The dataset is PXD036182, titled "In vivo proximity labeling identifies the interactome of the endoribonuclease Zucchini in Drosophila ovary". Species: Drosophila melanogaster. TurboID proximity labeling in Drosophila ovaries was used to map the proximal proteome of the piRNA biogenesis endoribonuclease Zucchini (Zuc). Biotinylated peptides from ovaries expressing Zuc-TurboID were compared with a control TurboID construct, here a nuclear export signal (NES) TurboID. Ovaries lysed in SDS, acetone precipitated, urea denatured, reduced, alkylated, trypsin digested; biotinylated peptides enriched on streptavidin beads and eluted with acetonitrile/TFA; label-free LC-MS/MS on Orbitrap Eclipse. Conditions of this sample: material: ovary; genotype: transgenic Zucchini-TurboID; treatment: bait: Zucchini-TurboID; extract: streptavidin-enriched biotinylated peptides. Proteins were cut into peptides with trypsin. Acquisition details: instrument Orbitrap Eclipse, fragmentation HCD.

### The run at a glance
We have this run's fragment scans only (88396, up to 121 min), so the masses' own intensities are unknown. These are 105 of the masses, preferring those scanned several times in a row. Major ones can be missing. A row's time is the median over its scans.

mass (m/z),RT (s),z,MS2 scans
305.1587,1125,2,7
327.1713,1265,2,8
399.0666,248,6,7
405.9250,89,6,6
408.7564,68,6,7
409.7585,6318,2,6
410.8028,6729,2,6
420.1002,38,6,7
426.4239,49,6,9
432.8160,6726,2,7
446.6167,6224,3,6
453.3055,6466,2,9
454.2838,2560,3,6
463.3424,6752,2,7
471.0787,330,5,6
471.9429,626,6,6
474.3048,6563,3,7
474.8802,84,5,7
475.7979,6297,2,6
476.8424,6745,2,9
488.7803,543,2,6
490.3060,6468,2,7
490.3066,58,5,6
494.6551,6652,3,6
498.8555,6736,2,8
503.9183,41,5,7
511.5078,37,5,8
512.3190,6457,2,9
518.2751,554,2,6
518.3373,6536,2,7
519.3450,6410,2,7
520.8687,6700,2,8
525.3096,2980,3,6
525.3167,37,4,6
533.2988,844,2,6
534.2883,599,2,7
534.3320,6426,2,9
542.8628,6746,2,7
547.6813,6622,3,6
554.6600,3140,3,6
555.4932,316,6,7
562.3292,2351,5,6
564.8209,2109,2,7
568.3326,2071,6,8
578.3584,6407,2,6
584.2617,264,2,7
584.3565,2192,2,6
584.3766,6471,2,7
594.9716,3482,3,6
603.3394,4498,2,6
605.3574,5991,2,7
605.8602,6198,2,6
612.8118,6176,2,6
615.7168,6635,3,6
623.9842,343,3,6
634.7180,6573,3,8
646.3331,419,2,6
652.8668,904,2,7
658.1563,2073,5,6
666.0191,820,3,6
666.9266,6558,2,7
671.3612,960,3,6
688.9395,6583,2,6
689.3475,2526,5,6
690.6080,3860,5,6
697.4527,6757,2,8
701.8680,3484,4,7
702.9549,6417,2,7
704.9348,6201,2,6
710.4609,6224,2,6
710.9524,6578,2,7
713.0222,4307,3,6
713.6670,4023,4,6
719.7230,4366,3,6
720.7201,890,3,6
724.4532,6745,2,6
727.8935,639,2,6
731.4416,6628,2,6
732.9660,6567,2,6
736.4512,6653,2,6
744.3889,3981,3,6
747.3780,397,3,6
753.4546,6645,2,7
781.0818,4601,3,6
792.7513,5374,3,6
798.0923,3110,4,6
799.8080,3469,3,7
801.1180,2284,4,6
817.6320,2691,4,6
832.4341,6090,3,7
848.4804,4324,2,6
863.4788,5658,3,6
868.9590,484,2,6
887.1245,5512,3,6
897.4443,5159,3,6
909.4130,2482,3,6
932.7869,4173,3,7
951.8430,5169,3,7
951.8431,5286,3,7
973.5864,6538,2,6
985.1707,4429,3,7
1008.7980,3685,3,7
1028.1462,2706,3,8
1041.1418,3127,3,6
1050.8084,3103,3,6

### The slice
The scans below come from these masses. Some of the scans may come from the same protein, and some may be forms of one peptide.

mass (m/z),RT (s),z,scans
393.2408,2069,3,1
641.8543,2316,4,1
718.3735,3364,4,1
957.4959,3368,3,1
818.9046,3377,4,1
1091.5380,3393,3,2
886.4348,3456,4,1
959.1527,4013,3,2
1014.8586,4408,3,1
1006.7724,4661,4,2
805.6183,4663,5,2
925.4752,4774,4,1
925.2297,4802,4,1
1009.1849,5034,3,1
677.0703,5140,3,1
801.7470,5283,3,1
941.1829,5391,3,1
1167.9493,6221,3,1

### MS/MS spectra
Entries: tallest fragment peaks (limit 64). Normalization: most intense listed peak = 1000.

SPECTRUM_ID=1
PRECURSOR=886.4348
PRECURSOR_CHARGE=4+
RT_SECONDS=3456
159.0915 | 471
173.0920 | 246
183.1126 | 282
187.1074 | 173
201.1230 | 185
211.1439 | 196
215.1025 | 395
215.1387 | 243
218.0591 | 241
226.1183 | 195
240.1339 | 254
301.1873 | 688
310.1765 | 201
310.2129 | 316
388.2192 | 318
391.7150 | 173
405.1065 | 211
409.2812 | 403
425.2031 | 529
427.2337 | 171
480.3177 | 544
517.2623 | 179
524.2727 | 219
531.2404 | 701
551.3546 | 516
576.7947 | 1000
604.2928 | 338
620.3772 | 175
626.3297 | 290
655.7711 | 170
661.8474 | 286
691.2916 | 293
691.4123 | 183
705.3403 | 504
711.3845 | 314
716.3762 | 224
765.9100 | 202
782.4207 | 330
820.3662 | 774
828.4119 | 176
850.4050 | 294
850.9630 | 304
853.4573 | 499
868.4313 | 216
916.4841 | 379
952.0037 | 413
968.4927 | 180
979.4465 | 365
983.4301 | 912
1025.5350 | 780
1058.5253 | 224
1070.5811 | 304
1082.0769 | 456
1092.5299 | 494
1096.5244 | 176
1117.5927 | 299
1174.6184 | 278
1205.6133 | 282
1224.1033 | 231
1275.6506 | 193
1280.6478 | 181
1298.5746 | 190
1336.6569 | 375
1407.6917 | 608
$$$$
Likeliest peptide: [-17.0265]-QVVDVC[+57.0215]DEFSKEEKLKTLLSDIYDTSESPGK (confidence 90%)
Fragment matches:
mz,ion
183.1126,a2
187.1074,y2-NH3
301.1873,y3
310.1765,b3
388.2192,y4
405.1065,int(C[+57.0215]DE)
425.2031,b4
517.2623,y5
524.2727,b5
604.2928,y6
705.3403,y7
820.3662,y8
983.4301,y9
1096.5244,y10
1224.1033,b21++
1280.6478,b22++
1298.5746,y12

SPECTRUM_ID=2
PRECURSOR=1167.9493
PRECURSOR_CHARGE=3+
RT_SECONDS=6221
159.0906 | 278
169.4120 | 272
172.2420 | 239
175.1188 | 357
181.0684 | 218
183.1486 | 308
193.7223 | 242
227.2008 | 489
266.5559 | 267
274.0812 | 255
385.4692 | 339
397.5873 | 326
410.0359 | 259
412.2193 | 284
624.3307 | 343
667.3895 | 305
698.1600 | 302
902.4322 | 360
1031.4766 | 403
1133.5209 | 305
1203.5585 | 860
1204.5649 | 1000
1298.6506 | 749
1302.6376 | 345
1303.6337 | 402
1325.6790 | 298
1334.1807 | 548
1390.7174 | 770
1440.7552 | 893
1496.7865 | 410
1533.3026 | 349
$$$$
Likeliest peptide: GDGPIALVLAPTRELAQQIQQVATEFGSSSYVR (confidence 60%)
Fragment matches:
mz,ion
175.1188,y1
624.3307,b7
902.4322,y8
1031.4766,y9
1203.5585,y11
1204.5649,y11 iso1
1302.6376,y12
1303.6337,y12 iso1
1533.3026,b30++

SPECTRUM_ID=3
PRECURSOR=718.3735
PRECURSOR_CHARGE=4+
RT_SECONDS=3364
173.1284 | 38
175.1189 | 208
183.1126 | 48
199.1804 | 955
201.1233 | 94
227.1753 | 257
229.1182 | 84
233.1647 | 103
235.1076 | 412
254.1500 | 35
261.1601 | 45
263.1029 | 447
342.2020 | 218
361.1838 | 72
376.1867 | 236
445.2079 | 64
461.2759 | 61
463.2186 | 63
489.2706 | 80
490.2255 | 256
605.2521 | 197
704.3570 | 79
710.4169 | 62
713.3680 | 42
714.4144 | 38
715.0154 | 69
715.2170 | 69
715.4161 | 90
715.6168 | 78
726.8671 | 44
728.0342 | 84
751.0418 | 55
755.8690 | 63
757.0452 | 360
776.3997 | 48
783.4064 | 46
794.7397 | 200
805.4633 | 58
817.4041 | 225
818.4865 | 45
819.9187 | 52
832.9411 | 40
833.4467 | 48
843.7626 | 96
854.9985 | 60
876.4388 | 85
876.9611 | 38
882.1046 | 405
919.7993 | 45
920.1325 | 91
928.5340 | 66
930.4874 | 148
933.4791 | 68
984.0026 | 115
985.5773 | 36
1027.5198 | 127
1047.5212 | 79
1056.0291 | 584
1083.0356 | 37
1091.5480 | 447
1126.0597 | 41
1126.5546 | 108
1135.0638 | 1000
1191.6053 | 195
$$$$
Likeliest peptide: LIDFLSAGSTNLKRC[+57.0215]TYLVLDEADR (confidence 99%)
Fragment matches:
mz,ion
173.1284,int(LS-CO)
175.1189,y1
183.1126,int(LS-H2O)
199.1804,a2
201.1233,int(LS)
227.1753,b2
229.1182,int(ID)
233.1647,int(FL-CO)
235.1076,int(DF-CO)
261.1601,int(FL)
263.1029,int(DF)
342.2020,b3
361.1838,y3
376.1867,int(IDF)
461.2759,a4
463.2186,int(DFLS)
489.2706,b4
490.2255,y4
605.2521,y5
704.3570,y18+++
728.0342,y19+++
755.8690,y12++
757.0452,y20+++
794.7397,y21+++
817.4041,y7
819.9187,y13++
843.7626,y22+++
882.1046,y23+++
919.7993,y24+++
920.1325,y24+++ iso1
930.4874,y8
933.4791,y15++
984.0026,y16++
1027.5198,y17++
1047.5212,y18-NH3++
1056.0291,y18++
1083.0356,y19-NH3++
1091.5480,y19++
1126.0597,y20-H2O++
1126.5546,y20-NH3++
1135.0638,y20++
1191.6053,y21++

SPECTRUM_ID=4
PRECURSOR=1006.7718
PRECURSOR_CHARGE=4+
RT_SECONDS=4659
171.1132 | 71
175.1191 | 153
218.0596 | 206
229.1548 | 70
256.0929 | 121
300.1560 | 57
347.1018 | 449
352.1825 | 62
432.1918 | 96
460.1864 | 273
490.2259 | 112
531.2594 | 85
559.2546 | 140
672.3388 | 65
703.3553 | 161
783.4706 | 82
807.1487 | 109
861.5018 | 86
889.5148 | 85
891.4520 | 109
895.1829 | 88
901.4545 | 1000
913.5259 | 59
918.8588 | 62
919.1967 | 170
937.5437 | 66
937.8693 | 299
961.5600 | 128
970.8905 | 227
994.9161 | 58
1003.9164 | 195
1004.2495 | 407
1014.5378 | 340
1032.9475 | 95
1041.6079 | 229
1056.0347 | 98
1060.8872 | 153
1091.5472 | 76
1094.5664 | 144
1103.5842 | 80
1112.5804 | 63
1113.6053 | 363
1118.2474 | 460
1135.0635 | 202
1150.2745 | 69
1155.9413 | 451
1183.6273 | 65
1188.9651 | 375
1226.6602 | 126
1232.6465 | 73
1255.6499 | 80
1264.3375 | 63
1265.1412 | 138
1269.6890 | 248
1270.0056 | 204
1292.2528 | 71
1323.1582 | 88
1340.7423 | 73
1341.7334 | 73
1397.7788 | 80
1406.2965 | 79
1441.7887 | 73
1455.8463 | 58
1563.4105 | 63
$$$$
Against scan 3, the neutral mass is about 1153.59 Da heavier. The peaks in common include scan 3's y1, y4, y18++, y19++ and y20++.
Likeliest peptide: GC[+57.0215]EIVIATPGRLIDFLSAGSTNLKRC[+57.0215]TYLVLDEADR (confidence 90%)
Fragment matches:
mz,ion
175.1191,y1
218.0596,b2
347.1018,b3
432.1918,a4
460.1864,b4
490.2259,y4
531.2594,a5
559.2546,b5
672.3388,b6
1056.0347,y18++
1060.8872,y28+++
1091.5472,y19++
1094.5664,y29+++
1118.2474,y30+++
1135.0635,y20++
1155.9413,y31+++
1188.9651,y32+++
1226.6602,y33+++
1265.1412,y22++

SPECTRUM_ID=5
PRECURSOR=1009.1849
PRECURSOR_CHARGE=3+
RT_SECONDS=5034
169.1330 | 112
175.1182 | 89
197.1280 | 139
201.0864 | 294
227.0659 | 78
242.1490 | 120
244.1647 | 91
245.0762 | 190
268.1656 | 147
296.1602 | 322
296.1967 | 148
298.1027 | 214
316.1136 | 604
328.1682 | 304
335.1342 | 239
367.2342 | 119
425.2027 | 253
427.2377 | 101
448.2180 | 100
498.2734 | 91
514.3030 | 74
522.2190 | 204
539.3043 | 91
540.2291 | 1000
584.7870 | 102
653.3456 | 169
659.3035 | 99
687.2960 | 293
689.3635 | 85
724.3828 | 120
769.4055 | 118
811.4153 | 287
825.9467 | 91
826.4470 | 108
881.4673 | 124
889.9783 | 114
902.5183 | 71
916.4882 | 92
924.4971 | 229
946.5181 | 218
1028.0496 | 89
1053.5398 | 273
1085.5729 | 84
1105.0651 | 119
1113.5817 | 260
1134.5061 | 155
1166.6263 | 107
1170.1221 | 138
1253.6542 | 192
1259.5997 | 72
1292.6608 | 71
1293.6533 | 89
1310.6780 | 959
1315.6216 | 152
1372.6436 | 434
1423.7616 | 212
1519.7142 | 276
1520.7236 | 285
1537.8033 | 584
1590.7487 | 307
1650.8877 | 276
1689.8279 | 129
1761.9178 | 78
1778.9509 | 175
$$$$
Likeliest peptide: [-17.0265]-QLAEDFLGNYIQINIGSLELSANHNIR (confidence 99%)
Fragment matches:
mz,ion
175.1182,y1
197.1280,a2
201.0864,int(AE)
227.0659,int(ED-H2O)
242.1490,int(IQ)
245.0762,int(ED)
268.1656,a3
296.1602,b3
298.1027,int(AED-H2O)
316.1136,int(AED)
335.1342,int(GNY)
425.2027,b4
448.2180,int(LGNY)
522.2190,b5-H2O
539.3043,y4
540.2291,b5
653.3456,y5
659.3035,a6
687.2960,b6
724.3828,y6
769.4055,y14++
811.4153,y7
825.9467,y15++
826.4470,y15++ iso1
881.4673,y16-NH3++
889.9783,y16++
924.4971,y8
946.5181,y17++
1028.0496,y18++
1053.5398,y9
1105.0651,y20-NH3++
1113.5817,y20++
1134.5061,b10
1166.6263,y10
1170.1221,y21++
1253.6542,y11
1292.6608,y12-H2O
1293.6533,y12-NH3
1310.6780,y12
1423.7616,y13
1537.8033,y14
1650.8877,y15
1761.9178,y16-NH3
1778.9509,y16

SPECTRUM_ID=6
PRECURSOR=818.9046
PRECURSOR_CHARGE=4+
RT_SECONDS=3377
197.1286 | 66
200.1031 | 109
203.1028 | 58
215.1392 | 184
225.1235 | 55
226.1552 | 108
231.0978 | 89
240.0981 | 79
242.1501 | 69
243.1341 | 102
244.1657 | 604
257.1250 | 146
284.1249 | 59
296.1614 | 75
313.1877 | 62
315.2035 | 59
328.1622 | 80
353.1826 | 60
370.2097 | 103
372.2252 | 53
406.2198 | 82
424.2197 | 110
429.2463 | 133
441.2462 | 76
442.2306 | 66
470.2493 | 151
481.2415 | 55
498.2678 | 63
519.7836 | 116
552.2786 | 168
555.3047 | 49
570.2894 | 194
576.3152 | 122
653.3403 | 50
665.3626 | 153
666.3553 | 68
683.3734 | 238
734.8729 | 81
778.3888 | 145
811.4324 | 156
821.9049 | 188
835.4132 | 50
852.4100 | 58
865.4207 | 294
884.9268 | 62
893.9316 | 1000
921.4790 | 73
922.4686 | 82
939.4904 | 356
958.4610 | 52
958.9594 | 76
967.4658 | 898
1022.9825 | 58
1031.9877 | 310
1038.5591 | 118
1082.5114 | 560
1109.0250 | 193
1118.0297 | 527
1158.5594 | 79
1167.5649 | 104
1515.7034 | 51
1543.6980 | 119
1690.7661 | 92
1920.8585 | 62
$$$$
Likeliest peptide: ELAQQIQQVATEFGSSSYVRNTC[+57.0215]VFGGAPK (confidence 99%)
Fragment matches:
mz,ion
200.1031,int(AQ)
203.1028,int(TE-CO)
215.1392,a2
225.1235,b2-H2O
226.1552,y2-H2O
231.0978,int(TE)
242.1501,int(QI)
243.1341,b2
244.1657,y2
257.1250,int(QQ)
296.1614,b3-H2O
313.1877,int(LAQ)
315.2035,y3
328.1622,int(AQQ)
370.2097,int(QQI)
372.2252,y4
424.2197,b4-H2O
429.2463,y5
441.2462,int(LAQQ)
442.2306,b4
498.2678,int(QQIQ)
552.2786,b5-H2O
570.2894,b5
576.3152,y6
653.3403,y12++
665.3626,b6-H2O
683.3734,b6
734.8729,y13++
778.3888,y14++
811.4324,b7
821.9049,y15++
835.4132,y8
865.4207,y16++
884.9268,y17-H2O++
893.9316,y17++
921.4790,b8-H2O
922.4686,b8-NH3
939.4904,b8
958.4610,y18-H2O++
958.9594,y18-NH3++
967.4658,y18++
1022.9825,y19-H2O++
1031.9877,y19++
1038.5591,b9
1082.5114,y20++
1109.0250,y21-H2O++
1118.0297,y21++
1158.5594,y22-H2O++
1167.5649,y22++

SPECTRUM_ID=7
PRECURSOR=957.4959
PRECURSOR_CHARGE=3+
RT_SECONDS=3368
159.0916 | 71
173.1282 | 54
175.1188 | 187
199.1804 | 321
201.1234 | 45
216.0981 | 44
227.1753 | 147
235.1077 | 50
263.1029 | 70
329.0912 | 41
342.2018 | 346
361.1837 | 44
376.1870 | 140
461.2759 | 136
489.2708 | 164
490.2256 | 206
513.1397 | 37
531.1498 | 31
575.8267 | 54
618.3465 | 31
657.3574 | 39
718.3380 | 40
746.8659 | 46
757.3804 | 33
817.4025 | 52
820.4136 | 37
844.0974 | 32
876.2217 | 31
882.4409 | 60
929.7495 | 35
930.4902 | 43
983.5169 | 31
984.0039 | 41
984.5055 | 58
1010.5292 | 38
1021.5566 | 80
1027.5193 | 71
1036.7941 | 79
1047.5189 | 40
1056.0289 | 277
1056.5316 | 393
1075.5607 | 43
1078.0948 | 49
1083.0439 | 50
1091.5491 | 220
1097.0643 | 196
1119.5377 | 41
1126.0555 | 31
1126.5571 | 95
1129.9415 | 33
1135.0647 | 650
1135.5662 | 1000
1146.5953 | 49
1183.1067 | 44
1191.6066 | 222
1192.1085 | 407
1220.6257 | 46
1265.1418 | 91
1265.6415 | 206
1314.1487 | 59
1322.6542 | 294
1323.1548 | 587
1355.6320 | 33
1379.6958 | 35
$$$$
The same neutral mass as scan 3, in a different charge state and at about the same time. Shared peaks include that scan's y7, y8, y16++, y17++, y18++, y19++, y20++ and y21++.
Likeliest peptide: LIDFLSAGSTNLKRC[+57.0215]TYLVLDEADR (confidence 99%)
Fragment matches:
mz,ion
173.1282,int(LS-CO)
175.1188,y1
199.1804,a2
201.1234,int(LS)
216.0981,int(TN)
227.1753,b2
235.1077,int(DF-CO)
263.1029,int(DF)
342.2018,b3
361.1837,y3
376.1870,int(IDF)
461.2759,a4
489.2708,b4
490.2256,y4
718.3380,y6
746.8659,y12-H2O++
817.4025,y7
930.4902,y8
984.0039,y16++
984.5055,y16++ iso1
1027.5193,y17++
1047.5189,y18-NH3++
1056.0289,y18++
1056.5316,y18++ iso1
1083.0439,y19-NH3++
1091.5491,y19++
1126.0555,y20-H2O++
1126.5571,y20-NH3++
1135.0647,y20++
1135.5662,y20++ iso1
1191.6066,y21++
1192.1085,y21++ iso1
1265.1418,y22++
1265.6415,y22++ iso1
1314.1487,y23-NH3++
1322.6542,y23++
1323.1548,y23++ iso1

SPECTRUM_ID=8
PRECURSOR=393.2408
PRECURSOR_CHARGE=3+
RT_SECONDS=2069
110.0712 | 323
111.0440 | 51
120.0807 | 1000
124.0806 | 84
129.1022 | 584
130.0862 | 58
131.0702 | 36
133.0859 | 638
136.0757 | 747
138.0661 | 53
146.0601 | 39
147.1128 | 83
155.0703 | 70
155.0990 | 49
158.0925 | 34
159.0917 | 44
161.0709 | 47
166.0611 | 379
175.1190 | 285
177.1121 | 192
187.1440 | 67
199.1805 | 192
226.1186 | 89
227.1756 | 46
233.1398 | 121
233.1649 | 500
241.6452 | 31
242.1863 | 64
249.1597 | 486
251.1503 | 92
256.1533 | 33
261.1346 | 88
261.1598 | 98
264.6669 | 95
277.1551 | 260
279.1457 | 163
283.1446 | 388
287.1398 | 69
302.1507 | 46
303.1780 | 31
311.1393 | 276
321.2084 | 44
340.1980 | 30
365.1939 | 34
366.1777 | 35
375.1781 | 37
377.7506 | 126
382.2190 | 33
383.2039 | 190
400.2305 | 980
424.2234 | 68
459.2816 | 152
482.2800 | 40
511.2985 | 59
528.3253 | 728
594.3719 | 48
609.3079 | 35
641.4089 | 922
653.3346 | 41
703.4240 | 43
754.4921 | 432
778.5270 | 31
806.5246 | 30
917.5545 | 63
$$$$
Likeliest peptide: LFYLIKPQR (confidence 99%)
Fragment matches:
mz,ion
120.0807,immonium F
136.0757,immonium Y
158.0925,y1-NH3
175.1190,y1
199.1805,int(LI-CO)
226.1186,int(PQ)
227.1756,int(LI)
233.1649,a2
242.1863,int(IK)
249.1597,int(YL-CO)
256.1533,y4-NH3++
261.1598,b2
264.6669,y4++
277.1551,int(YL)
283.1446,int(FY-CO)
303.1780,y2
311.1393,int(FY)
321.2084,y5++
377.7506,y6++
382.2190,y3-H2O
383.2039,y3-NH3
400.2305,y3
424.2234,b3
459.2816,y7++
511.2985,y4-NH3
528.3253,y4
641.4089,y5
754.4921,y6
917.5545,y7

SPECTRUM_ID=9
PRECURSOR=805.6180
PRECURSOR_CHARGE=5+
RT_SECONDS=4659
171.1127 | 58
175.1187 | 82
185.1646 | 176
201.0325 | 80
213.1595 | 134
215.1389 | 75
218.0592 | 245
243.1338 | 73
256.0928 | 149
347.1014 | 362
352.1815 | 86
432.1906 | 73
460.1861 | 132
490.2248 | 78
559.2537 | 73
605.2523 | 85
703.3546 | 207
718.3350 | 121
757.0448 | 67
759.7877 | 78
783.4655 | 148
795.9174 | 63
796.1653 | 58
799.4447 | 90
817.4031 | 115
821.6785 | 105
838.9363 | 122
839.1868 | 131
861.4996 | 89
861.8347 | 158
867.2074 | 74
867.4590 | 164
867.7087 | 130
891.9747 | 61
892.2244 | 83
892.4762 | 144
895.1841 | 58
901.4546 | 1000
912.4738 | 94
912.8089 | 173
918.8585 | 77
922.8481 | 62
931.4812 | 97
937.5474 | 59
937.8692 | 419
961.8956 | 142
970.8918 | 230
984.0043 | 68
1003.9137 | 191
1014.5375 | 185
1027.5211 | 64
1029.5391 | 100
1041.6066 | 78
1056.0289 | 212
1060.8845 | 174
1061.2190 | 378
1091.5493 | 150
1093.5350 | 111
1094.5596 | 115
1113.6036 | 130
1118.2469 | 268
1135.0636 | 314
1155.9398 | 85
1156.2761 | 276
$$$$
Same neutral mass as scan 4, in a different charge state and at about the same time. The peaks in common include that scan's y4, y18++, y19++, y20++, y28+++, y29+++, y30+++ and y31+++.
Likeliest peptide: GC[+57.0215]EIVIATPGRLIDFLSAGSTNLKRC[+57.0215]TYLVLDEADR (confidence 99%)
Fragment matches:
mz,ion
175.1187,y1
218.0592,b2
347.1014,b3
432.1906,a4
460.1861,b4
490.2248,y4
559.2537,b5
605.2523,y5
718.3350,y6
757.0448,y20+++
817.4031,y7
867.4590,y14-H2O++
912.4738,y8-H2O
984.0043,y16++
1027.5211,y17++
1029.5391,b20++
1056.0289,y18++
1060.8845,y28+++
1061.2190,y28+++ iso1
1091.5493,y19++
1094.5596,y29+++
1118.2469,y30+++
1135.0636,y20++
1155.9398,y31+++
1156.2761,y31+++ iso1

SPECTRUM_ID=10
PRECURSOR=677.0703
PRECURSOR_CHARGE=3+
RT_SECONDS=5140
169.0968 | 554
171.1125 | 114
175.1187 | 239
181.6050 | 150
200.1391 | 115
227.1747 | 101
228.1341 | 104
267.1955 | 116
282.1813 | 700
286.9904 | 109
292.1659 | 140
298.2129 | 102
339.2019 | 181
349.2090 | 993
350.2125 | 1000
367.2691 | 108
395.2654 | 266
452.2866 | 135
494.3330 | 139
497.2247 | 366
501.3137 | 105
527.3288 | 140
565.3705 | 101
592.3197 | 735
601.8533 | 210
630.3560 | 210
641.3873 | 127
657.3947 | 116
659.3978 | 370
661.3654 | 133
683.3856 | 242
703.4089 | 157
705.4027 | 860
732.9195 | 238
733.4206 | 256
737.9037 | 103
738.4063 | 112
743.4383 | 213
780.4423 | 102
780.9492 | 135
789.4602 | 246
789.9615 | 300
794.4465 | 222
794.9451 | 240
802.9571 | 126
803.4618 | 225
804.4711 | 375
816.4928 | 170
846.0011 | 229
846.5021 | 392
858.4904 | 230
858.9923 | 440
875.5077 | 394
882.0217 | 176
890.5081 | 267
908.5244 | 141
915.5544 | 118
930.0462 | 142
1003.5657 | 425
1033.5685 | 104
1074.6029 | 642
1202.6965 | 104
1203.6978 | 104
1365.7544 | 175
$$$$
Likeliest peptide: GLPALLVYKAQAVIGNFVR (confidence 99%)
Fragment matches:
mz,ion
171.1125,b2
175.1187,y1
282.1813,int(LPA)
298.2129,int(ALL)
339.2019,b4
395.2654,int(LPAL)
452.2866,b5
494.3330,int(PALLV)
565.3705,b6
592.3197,y5
601.8533,y11++
657.3947,int(PALLVY)
683.3856,y12++
705.4027,y6
732.9195,y13++
733.4206,y13++ iso1
780.9492,y14-NH3++
789.4602,y14++
789.9615,y14++ iso1
804.4711,y7
846.0011,y15++
846.5021,y15++ iso1
875.5077,y8
930.0462,y17++
1003.5657,y9
1074.6029,y10
1202.6965,y11
1203.6978,y11 iso1
1365.7544,y12
Probable second peptide in the scan: RISGLIYEETRGVLKVFLENVIR (4+, m/z 676.89): y4 501.3137, b5 527.3288, y5 630.3560, y6 743.4383, y7 890.5081

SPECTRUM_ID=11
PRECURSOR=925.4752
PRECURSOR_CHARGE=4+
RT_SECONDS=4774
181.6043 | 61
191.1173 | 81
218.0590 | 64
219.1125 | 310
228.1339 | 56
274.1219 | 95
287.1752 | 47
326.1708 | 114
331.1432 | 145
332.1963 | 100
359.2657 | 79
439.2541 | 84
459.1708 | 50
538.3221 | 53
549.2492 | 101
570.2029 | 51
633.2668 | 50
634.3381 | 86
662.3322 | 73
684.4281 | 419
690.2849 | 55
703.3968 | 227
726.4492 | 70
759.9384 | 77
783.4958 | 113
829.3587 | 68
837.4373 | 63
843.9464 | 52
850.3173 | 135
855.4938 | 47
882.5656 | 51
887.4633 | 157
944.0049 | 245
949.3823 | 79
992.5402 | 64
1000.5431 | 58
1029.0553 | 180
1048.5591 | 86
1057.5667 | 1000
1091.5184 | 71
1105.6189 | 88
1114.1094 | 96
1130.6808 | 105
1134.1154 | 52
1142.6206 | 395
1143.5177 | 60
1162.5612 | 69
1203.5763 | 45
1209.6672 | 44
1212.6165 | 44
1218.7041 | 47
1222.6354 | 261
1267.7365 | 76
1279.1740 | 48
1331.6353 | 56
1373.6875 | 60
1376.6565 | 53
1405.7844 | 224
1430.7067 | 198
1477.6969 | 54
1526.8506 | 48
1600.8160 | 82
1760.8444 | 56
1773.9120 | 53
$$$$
Likeliest peptide: none found

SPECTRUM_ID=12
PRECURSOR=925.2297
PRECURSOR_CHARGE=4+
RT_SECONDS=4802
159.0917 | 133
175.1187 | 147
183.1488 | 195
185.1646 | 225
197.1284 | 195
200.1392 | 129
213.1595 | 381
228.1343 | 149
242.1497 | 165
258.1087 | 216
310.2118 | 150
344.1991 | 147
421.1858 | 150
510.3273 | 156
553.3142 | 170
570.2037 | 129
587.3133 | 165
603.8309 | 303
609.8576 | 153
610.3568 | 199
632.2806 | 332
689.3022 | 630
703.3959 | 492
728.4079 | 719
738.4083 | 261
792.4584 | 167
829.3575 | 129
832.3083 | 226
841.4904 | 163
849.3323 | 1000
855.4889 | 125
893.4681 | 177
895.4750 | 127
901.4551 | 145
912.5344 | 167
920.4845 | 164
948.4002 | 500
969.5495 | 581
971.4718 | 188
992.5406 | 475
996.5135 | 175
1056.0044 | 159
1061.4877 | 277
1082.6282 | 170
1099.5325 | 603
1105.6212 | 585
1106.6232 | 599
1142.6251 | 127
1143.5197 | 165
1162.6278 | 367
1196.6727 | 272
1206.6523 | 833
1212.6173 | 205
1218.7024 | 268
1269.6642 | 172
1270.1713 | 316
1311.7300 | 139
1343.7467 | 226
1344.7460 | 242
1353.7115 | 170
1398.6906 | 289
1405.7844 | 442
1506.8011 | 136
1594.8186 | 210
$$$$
Likeliest peptide: VPLVTPNGDVLLQELSFEVKSGTNVLVC[+57.0215]GPNGC[+57.0215]GK (confidence 90%)
Fragment matches:
mz,ion
197.1284,b2
310.2118,b3
421.1858,y4
510.3273,b5
632.2806,y6
689.3022,y7
832.3083,y8-NH3
849.3323,y8
893.4681,b9
948.4002,y9
992.5406,b10
1061.4877,y10
1105.6212,b11
1106.6232,b11 iso1
1143.5197,y11-NH3
1218.7024,b12
1269.6642,b24++
1270.1713,b24++ iso1

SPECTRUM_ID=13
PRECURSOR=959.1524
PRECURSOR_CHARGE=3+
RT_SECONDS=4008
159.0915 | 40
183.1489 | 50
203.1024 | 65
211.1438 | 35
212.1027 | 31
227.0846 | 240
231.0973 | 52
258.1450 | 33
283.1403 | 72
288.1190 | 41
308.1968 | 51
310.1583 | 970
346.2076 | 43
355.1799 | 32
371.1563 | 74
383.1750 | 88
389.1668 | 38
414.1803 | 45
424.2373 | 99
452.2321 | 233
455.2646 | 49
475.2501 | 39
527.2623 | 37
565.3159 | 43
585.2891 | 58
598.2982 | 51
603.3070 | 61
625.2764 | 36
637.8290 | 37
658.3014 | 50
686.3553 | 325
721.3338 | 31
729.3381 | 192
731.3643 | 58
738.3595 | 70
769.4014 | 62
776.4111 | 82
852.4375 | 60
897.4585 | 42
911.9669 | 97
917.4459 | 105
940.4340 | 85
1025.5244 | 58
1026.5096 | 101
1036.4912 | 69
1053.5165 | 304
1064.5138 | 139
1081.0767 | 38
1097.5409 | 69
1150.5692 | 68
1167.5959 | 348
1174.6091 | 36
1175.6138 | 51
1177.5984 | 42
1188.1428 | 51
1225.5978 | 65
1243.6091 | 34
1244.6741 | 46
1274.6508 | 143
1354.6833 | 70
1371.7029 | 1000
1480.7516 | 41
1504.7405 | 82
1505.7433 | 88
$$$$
Likeliest peptide: APFPGQMPNLPK[+226.0776]PPLFWQQEAQK (confidence 90%)
Fragment matches:
mz,ion
159.0915,immonium W
183.1489,int(LP-CO)
211.1438,int(LP)
212.1027,int(PN)
258.1450,y2-NH3
283.1403,int(PGQ)
308.1968,int(PPL)
346.2076,y3
414.1803,int(PGQM)
452.2321,b5-H2O
455.2646,int(PPLF)
475.2501,y4
527.2623,int(PFPGQ)
565.3159,int(LPK[+226.0776])
598.2982,b6
603.3070,y5
625.2764,int(PGQMPN)
637.8290,y10++
658.3014,int(PFPGQM)
686.3553,y11++
729.3381,b7
731.3643,y6
769.4014,int(PPLFWQ)
776.4111,int(PNLPK[+226.0776])
897.4585,b15-H2O++
911.9669,y13++
917.4459,y7
940.4340,b9
1025.5244,y15++
1036.4912,b10-NH3
1053.5165,b10
1064.5138,y8
1150.5692,b11
1177.5984,y9
1274.6508,y10
1354.6833,y11-NH3
1371.7029,y11
1504.7405,b12
1505.7433,b12 iso1

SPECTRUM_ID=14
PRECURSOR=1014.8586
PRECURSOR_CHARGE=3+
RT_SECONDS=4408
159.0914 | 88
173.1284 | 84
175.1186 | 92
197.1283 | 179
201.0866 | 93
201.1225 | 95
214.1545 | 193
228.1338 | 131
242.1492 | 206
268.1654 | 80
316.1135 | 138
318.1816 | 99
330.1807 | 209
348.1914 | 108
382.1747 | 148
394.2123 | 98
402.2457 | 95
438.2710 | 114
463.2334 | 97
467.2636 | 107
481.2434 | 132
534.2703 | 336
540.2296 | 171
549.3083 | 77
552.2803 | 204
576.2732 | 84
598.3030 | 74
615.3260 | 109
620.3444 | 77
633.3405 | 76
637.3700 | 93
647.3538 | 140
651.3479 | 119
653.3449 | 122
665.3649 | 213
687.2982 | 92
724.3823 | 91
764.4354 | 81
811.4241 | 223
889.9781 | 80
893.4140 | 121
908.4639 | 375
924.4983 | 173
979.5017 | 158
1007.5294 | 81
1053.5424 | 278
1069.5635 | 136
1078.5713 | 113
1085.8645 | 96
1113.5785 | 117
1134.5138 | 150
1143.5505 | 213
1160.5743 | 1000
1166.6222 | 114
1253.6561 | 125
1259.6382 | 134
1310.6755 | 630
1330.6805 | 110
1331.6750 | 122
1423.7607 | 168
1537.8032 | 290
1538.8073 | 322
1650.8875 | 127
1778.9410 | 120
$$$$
Relative to scan 5, the neutral mass is about 17.02 Da heavier. Shared peaks include that scan's y11, y12, y13, y14, y15, y16, y16++ and y20++.
Likeliest peptide: QLAEDFLGNYIQINIGSLELSANHNIR (confidence 99%)
Fragment matches:
mz,ion
175.1186,y1
214.1545,a2
242.1492,b2
316.1135,int(AED)
318.1816,int(FLG)
402.2457,y3
540.2296,b5-NH3
653.3449,y5
687.2982,b6-NH3
724.3823,y6
889.9781,y16++
924.4983,y8
1053.5424,y9
1113.5785,y20++
1134.5138,b10-NH3
1166.6222,y10
1253.6561,y11
1310.6755,y12
1423.7607,y13
1537.8032,y14
1538.8073,y14 iso1
1650.8875,y15
1778.9410,y16

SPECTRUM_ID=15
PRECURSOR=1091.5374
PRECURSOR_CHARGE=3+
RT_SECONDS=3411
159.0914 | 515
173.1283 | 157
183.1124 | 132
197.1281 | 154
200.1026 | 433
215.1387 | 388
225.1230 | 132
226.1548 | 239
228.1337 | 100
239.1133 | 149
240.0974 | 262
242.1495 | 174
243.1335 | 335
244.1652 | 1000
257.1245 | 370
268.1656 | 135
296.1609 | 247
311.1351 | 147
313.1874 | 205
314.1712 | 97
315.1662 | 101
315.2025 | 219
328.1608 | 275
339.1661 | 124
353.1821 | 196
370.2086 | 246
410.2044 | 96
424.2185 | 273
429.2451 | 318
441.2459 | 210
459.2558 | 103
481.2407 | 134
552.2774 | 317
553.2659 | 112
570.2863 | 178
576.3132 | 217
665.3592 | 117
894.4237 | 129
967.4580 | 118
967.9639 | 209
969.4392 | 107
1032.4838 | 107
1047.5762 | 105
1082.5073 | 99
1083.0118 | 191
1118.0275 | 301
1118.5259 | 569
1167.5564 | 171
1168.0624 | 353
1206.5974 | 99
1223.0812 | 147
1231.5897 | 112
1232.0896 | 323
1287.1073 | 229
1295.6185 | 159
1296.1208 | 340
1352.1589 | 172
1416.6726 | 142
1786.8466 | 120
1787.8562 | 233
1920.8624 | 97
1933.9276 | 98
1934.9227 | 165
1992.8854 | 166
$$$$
The same neutral mass as scan 6, at another charge. Shared peaks include scan 6's y2, y3, y5, y6, y18++, y20++, y21++ and y22++.
Likeliest peptide: ELAQQIQQVATEFGSSSYVRNTC[+57.0215]VFGGAPK (confidence 99%)
Fragment matches:
mz,ion
200.1026,int(AQ)
215.1387,a2
225.1230,b2-H2O
226.1548,y2-H2O
228.1337,int(QV)
242.1495,int(QI)
243.1335,b2
244.1652,y2
257.1245,int(QQ)
296.1609,b3-H2O
313.1874,int(LAQ)
314.1712,b3
315.2025,y3
328.1608,int(AQQ)
370.2086,int(QQI)
424.2185,b4-H2O
429.2451,y5
441.2459,int(LAQQ)
552.2774,b5-H2O
553.2659,b5-NH3
570.2863,b5
576.3132,y6
665.3592,b6-H2O
967.4580,y18++
967.9639,y18++ iso1
1032.4838,y10-H2O
1082.5073,y20++
1083.0118,y20++ iso1
1118.0275,y21++
1118.5259,y21++ iso1
1167.5564,y22++
1168.0624,y22++ iso1
1206.5974,y11
1223.0812,y23-NH3++
1231.5897,y23++
1232.0896,y23++ iso1
1287.1073,y24-NH3++
1295.6185,y24++
1296.1208,y24++ iso1
1352.1589,y25++
1786.8466,y17
1787.8562,b17-NH3
1933.9276,y18
1934.9227,y18 iso1

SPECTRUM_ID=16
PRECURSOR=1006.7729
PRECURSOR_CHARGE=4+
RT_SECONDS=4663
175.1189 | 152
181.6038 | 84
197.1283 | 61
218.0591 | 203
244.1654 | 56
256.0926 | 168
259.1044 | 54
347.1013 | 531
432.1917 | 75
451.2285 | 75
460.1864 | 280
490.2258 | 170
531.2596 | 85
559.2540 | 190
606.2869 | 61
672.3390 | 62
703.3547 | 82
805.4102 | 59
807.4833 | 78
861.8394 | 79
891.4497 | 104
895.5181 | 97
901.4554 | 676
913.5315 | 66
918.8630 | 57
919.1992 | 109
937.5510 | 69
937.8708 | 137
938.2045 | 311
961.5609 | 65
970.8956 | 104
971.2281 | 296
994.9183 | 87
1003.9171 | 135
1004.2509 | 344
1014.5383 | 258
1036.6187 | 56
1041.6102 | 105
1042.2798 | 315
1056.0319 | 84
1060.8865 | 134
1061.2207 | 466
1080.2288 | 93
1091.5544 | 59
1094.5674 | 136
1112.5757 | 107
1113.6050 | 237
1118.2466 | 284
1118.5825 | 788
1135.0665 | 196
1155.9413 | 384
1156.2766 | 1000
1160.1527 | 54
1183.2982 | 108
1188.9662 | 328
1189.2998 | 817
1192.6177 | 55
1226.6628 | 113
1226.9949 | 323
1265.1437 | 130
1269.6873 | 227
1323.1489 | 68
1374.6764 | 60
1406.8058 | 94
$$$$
The same precursor as scan 4 and at about the same time. Recurring here: that scan's y20++, y22++, y28+++, y29+++, y30+++, y31+++, y32+++ and y33+++.
Likeliest peptide: GC[+57.0215]EIVIATPGRLIDFLSAGSTNLKRC[+57.0215]TYLVLDEADR (confidence 90%)
Fragment matches:
mz,ion
175.1189,y1
218.0591,b2
347.1013,b3
432.1917,a4
460.1864,b4
490.2258,y4
531.2596,a5
559.2540,b5
672.3390,b6
1056.0319,y18++
1060.8865,y28+++
1061.2207,y28+++ iso1
1091.5544,y19++
1094.5674,y29+++
1118.2466,y30+++
1118.5825,y30+++ iso1
1135.0665,y20++
1155.9413,y31+++
1156.2766,y31+++ iso1
1188.9662,y32+++
1189.2998,y32+++ iso1
1226.6628,y33+++
1226.9949,y33+++ iso1
1265.1437,y22++

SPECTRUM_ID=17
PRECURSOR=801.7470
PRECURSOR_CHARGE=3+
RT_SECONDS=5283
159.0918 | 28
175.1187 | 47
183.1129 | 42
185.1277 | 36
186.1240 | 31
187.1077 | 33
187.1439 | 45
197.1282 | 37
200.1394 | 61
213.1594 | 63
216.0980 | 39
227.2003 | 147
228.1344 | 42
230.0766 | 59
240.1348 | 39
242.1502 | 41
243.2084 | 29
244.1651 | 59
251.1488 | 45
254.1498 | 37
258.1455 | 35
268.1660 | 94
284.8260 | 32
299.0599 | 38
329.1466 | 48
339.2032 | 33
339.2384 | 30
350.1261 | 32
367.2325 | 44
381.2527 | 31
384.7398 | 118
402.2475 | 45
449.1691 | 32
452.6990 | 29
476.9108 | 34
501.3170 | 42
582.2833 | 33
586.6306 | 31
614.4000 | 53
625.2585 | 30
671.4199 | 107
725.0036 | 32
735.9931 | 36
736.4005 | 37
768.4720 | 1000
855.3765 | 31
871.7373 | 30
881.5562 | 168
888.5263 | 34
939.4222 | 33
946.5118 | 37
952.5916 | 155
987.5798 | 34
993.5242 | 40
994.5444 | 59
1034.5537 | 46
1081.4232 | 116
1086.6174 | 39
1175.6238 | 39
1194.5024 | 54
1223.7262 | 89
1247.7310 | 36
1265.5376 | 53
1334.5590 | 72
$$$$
Likeliest peptide: GGDVFC[+57.0215]WQMLASVAIPGLVINR (confidence 99%)
Fragment matches:
mz,ion
159.0918,immonium W
175.1187,y1
185.1277,int(LA)
187.1077,int(SV)
200.1394,int(IN-CO)
213.1594,int(LV)
228.1344,int(IN)
230.0766,b3
240.1348,int(ASV-H2O)
258.1455,int(ASV)
268.1660,int(IPG)
329.1466,b4
339.2032,int(AIPG)
367.2325,int(PGLV)
381.2527,int(VAIP)
384.7398,y7++
402.2475,y3
501.3170,y4
614.4000,y5
671.4199,y6
768.4720,y7
881.5562,y8
952.5916,y9
1081.4232,b9
1194.5024,b10
1265.5376,b11
1334.5590,b12-H2O

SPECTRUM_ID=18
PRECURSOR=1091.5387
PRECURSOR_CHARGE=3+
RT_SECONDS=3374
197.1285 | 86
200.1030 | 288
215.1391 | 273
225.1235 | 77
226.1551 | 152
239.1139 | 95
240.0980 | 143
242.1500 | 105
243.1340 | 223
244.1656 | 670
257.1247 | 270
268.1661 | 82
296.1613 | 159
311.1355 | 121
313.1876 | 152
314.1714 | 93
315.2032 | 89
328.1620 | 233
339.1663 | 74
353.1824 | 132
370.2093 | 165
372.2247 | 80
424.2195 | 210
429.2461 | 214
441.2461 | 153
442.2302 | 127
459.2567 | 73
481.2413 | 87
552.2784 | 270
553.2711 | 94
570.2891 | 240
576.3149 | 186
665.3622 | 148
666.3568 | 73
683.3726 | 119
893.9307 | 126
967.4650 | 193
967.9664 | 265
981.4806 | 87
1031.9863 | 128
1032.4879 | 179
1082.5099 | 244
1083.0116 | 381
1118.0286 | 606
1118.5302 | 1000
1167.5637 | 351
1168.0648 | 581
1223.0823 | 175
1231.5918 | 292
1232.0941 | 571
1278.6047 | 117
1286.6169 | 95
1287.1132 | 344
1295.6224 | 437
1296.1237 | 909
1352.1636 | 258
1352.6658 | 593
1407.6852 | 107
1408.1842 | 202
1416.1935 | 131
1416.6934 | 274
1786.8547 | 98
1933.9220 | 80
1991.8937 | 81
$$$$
The same precursor as scan 15. Shared peaks include scan 15's y18, y18++, y20++, y21++, y22++, y23++, y24++ and y25++.
Likeliest peptide: ELAQQIQQVATEFGSSSYVRNTC[+57.0215]VFGGAPK (confidence 99%)
Fragment matches:
mz,ion
200.1030,int(AQ)
215.1391,a2
225.1235,b2-H2O
226.1551,y2-H2O
242.1500,int(QI)
243.1340,b2
244.1656,y2
257.1247,int(QQ)
296.1613,b3-H2O
313.1876,int(LAQ)
314.1714,b3
315.2032,y3
328.1620,int(AQQ)
370.2093,int(QQI)
372.2247,y4
424.2195,b4-H2O
429.2461,y5
441.2461,int(LAQQ)
442.2302,b4
552.2784,b5-H2O
570.2891,b5
576.3149,y6
665.3622,b6-H2O
683.3726,b6
893.9307,y17++
967.4650,y18++
967.9664,y18++ iso1
1031.9863,y19++
1032.4879,y10-H2O
1082.5099,y20++
1083.0116,y20++ iso1
1118.0286,y21++
1118.5302,y21++ iso1
1167.5637,y22++
1168.0648,y22++ iso1
1223.0823,y23-NH3++
1231.5918,y23++
1232.0941,y23++ iso1
1286.6169,y24-H2O++
1287.1132,y24-NH3++
1295.6224,y24++
1296.1237,y24++ iso1
1352.1636,y25++
1352.6658,y25++ iso1
1407.6852,y26-NH3++
1408.1842,y26-NH3++ iso1
1416.1935,y26++
1416.6934,y26++ iso1
1786.8547,y17
1933.9220,y18

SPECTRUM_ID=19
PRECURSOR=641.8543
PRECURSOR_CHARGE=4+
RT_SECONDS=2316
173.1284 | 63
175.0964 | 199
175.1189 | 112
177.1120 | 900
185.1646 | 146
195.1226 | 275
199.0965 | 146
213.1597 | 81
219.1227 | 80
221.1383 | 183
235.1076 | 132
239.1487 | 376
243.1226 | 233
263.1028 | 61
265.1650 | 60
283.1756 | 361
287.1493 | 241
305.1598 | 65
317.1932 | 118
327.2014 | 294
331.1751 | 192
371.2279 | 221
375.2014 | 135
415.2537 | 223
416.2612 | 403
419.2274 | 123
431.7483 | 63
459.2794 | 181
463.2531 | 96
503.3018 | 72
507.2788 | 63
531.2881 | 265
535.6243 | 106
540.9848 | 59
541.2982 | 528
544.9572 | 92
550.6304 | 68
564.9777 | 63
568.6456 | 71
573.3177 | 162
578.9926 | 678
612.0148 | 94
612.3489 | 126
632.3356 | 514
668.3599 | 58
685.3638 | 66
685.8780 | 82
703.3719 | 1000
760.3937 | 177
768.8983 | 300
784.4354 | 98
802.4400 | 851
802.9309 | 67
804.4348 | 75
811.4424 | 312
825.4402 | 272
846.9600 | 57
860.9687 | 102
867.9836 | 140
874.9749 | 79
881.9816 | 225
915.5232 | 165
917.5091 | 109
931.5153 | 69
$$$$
Likeliest peptide: DFVLREFRSGKSNILVATDVAAR (confidence 99%)
Fragment matches:
mz,ion
175.1189,y1
235.1076,a2
263.1028,b2
317.1932,y3
416.2612,y4
531.2881,y5
550.6304,b14+++
632.3356,y6
668.3599,b11++
685.3638,y7-H2O
703.3719,y7
760.3937,b6
768.8983,b13++
784.4354,y8-H2O
802.4400,y8
825.4402,b14++
881.9816,b15++
915.5232,y9
931.5153,b16++

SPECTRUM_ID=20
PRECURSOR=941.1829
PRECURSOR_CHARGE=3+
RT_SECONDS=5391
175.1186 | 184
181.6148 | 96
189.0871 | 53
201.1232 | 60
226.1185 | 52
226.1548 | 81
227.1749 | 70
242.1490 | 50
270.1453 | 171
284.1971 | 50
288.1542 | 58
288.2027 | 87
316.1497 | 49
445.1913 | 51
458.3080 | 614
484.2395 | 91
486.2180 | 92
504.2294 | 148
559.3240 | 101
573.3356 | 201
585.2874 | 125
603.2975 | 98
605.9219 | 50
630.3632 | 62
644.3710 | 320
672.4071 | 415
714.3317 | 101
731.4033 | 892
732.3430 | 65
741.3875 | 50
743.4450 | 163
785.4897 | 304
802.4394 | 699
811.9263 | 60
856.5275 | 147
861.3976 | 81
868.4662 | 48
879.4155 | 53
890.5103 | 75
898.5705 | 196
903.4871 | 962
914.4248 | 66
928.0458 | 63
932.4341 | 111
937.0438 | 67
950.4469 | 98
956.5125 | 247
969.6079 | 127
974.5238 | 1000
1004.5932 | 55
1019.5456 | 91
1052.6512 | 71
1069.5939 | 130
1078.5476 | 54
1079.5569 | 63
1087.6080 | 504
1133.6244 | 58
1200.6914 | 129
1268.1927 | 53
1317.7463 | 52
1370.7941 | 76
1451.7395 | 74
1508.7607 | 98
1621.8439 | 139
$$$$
Likeliest peptide: TSVTDVEFAPKYLGLLLATASADGIIR (confidence 99%)
Fragment matches:
mz,ion
175.1186,y1
189.0871,b2
201.1232,int(VT)
226.1548,int(PK)
227.1749,int(LL)
270.1453,b3-H2O
284.1971,int(LGL)
288.1542,b3
288.2027,y2
316.1497,int(VTD)
445.1913,int(TDVE)
458.3080,y4
486.2180,b5-H2O
504.2294,b5
559.3240,int(PKYLG)
573.3356,y5
585.2874,b6-H2O
603.2975,b6
644.3710,y6
672.4071,int(PKYLGL)
714.3317,b7-H2O
731.4033,y7
732.3430,b7
802.4394,y8
861.3976,b8-H2O
879.4155,b8
903.4871,y9
932.4341,b9-H2O
950.4469,b9
956.5125,y10-H2O
974.5238,y10
1069.5939,y11-H2O
1087.6080,y11
1200.6914,y12
1370.7941,y14
1451.7395,b13
1508.7607,b14
1621.8439,b15

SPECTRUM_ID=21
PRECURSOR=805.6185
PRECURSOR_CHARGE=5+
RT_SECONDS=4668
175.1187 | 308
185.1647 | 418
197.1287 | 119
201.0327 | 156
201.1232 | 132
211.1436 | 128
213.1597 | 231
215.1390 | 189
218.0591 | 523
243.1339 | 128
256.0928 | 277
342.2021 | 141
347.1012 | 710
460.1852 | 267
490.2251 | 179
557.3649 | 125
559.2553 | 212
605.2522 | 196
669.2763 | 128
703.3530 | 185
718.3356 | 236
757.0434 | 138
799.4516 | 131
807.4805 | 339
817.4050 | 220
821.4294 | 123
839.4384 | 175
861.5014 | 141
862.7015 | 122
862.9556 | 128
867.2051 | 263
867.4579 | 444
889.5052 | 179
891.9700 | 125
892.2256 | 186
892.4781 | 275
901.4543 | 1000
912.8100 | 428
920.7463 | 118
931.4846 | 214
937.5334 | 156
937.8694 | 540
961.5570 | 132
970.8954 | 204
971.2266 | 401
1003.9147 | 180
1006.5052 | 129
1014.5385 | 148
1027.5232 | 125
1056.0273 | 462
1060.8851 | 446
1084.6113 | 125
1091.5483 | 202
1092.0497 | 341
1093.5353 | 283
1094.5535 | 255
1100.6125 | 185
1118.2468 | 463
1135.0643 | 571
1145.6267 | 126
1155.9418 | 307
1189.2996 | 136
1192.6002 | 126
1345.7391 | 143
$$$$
Same neutral mass as scan 4, at another charge and at about the same time. The peaks in common include that scan's y1, y4, y18++, y19++, y20++, y28+++, y30+++ and y31+++.
Likeliest peptide: GC[+57.0215]EIVIATPGRLIDFLSAGSTNLKRC[+57.0215]TYLVLDEADR (confidence 90%)
Fragment matches:
mz,ion
175.1187,y1
185.1647,int(IV-CO)
201.1232,int(LS)
213.1597,int(IV)
215.1390,int(EI-CO)
218.0591,b2
243.1339,int(EI)
342.2021,int(EIV)
347.1012,b3
460.1852,b4
490.2251,y4
559.2553,b5
605.2522,y5
718.3356,y6
757.0434,y20+++
817.4050,y7
867.4579,y14-H2O++
1027.5232,y17++
1056.0273,y18++
1060.8851,y28+++
1091.5483,y19++
1092.0497,y19++ iso1
1118.2468,y30+++
1135.0643,y20++
1155.9418,y31+++

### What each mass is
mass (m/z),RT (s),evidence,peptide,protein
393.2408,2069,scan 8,LFYLIKPQR,pcm
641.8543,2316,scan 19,DFVLREFRSGKSNILVATDVAAR,Rm62
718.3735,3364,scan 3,LIDFLSAGSTNLKRC[+57.0215]TYLVLDEADR,Rm62
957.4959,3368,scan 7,LIDFLSAGSTNLKRC[+57.0215]TYLVLDEADR,Rm62
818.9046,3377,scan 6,ELAQQIQQVATEFGSSSYVRNTC[+57.0215]VFGGAPK,Rm62
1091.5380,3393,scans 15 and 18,ELAQQIQQVATEFGSSSYVRNTC[+57.0215]VFGGAPK,Rm62
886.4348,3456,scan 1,[-17.0265]-QVVDVC[+57.0215]DEFSKEEKLKTLLSDIYDTSESPGK,Rm62
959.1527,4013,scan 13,APFPGQMPNLPK[+226.0776]PPLFWQQEAQK,pcm
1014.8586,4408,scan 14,QLAEDFLGNYIQINIGSLELSANHNIR,Rm62
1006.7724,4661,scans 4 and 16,GC[+57.0215]EIVIATPGRLIDFLSAGSTNLKRC[+57.0215]TYLVLDEADR,Rm62
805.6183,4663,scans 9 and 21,GC[+57.0215]EIVIATPGRLIDFLSAGSTNLKRC[+57.0215]TYLVLDEADR,Rm62
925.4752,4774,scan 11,unlabelled,-
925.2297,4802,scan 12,VPLVTPNGDVLLQELSFEVKSGTNVLVC[+57.0215]GPNGC[+57.0215]GK,Abcd3
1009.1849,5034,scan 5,[-17.0265]-QLAEDFLGNYIQINIGSLELSANHNIR,Rm62
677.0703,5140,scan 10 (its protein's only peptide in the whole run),GLPALLVYKAQAVIGNFVR,PhLP1 (rests on one peptide)
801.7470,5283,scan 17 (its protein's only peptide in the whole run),GGDVFC[+57.0215]WQMLASVAIPGLVINR,bs13c01.y1 (rests on one peptide)
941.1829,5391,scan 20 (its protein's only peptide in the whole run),TSVTDVEFAPKYLGLLLATASADGIIR,Nup44A (rests on one peptide)
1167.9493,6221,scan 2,GDGPIALVLAPTRELAQQIQQVATEFGSSSYVR (uncertain),"Rm62, if the peptide is right"

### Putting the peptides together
- Scans 1, 3, 4, 5, 6, 7, 9, 14, 15, 16, 18, 19 and 21: 6 peptides of ATP-dependent RNA helicase p62 (Rm62, P19109). These scans cover residues 365-394, 404-439, 475-532 and 570-592 of its 719 residues. Scan 2 may belong here too.
- Scans 8 and 13: 2 peptides of 5'-3' exoribonuclease 1 (pcm, Q9XZU2). These scans cover residues 71-79 and 1329-1351 of its 1613 residues.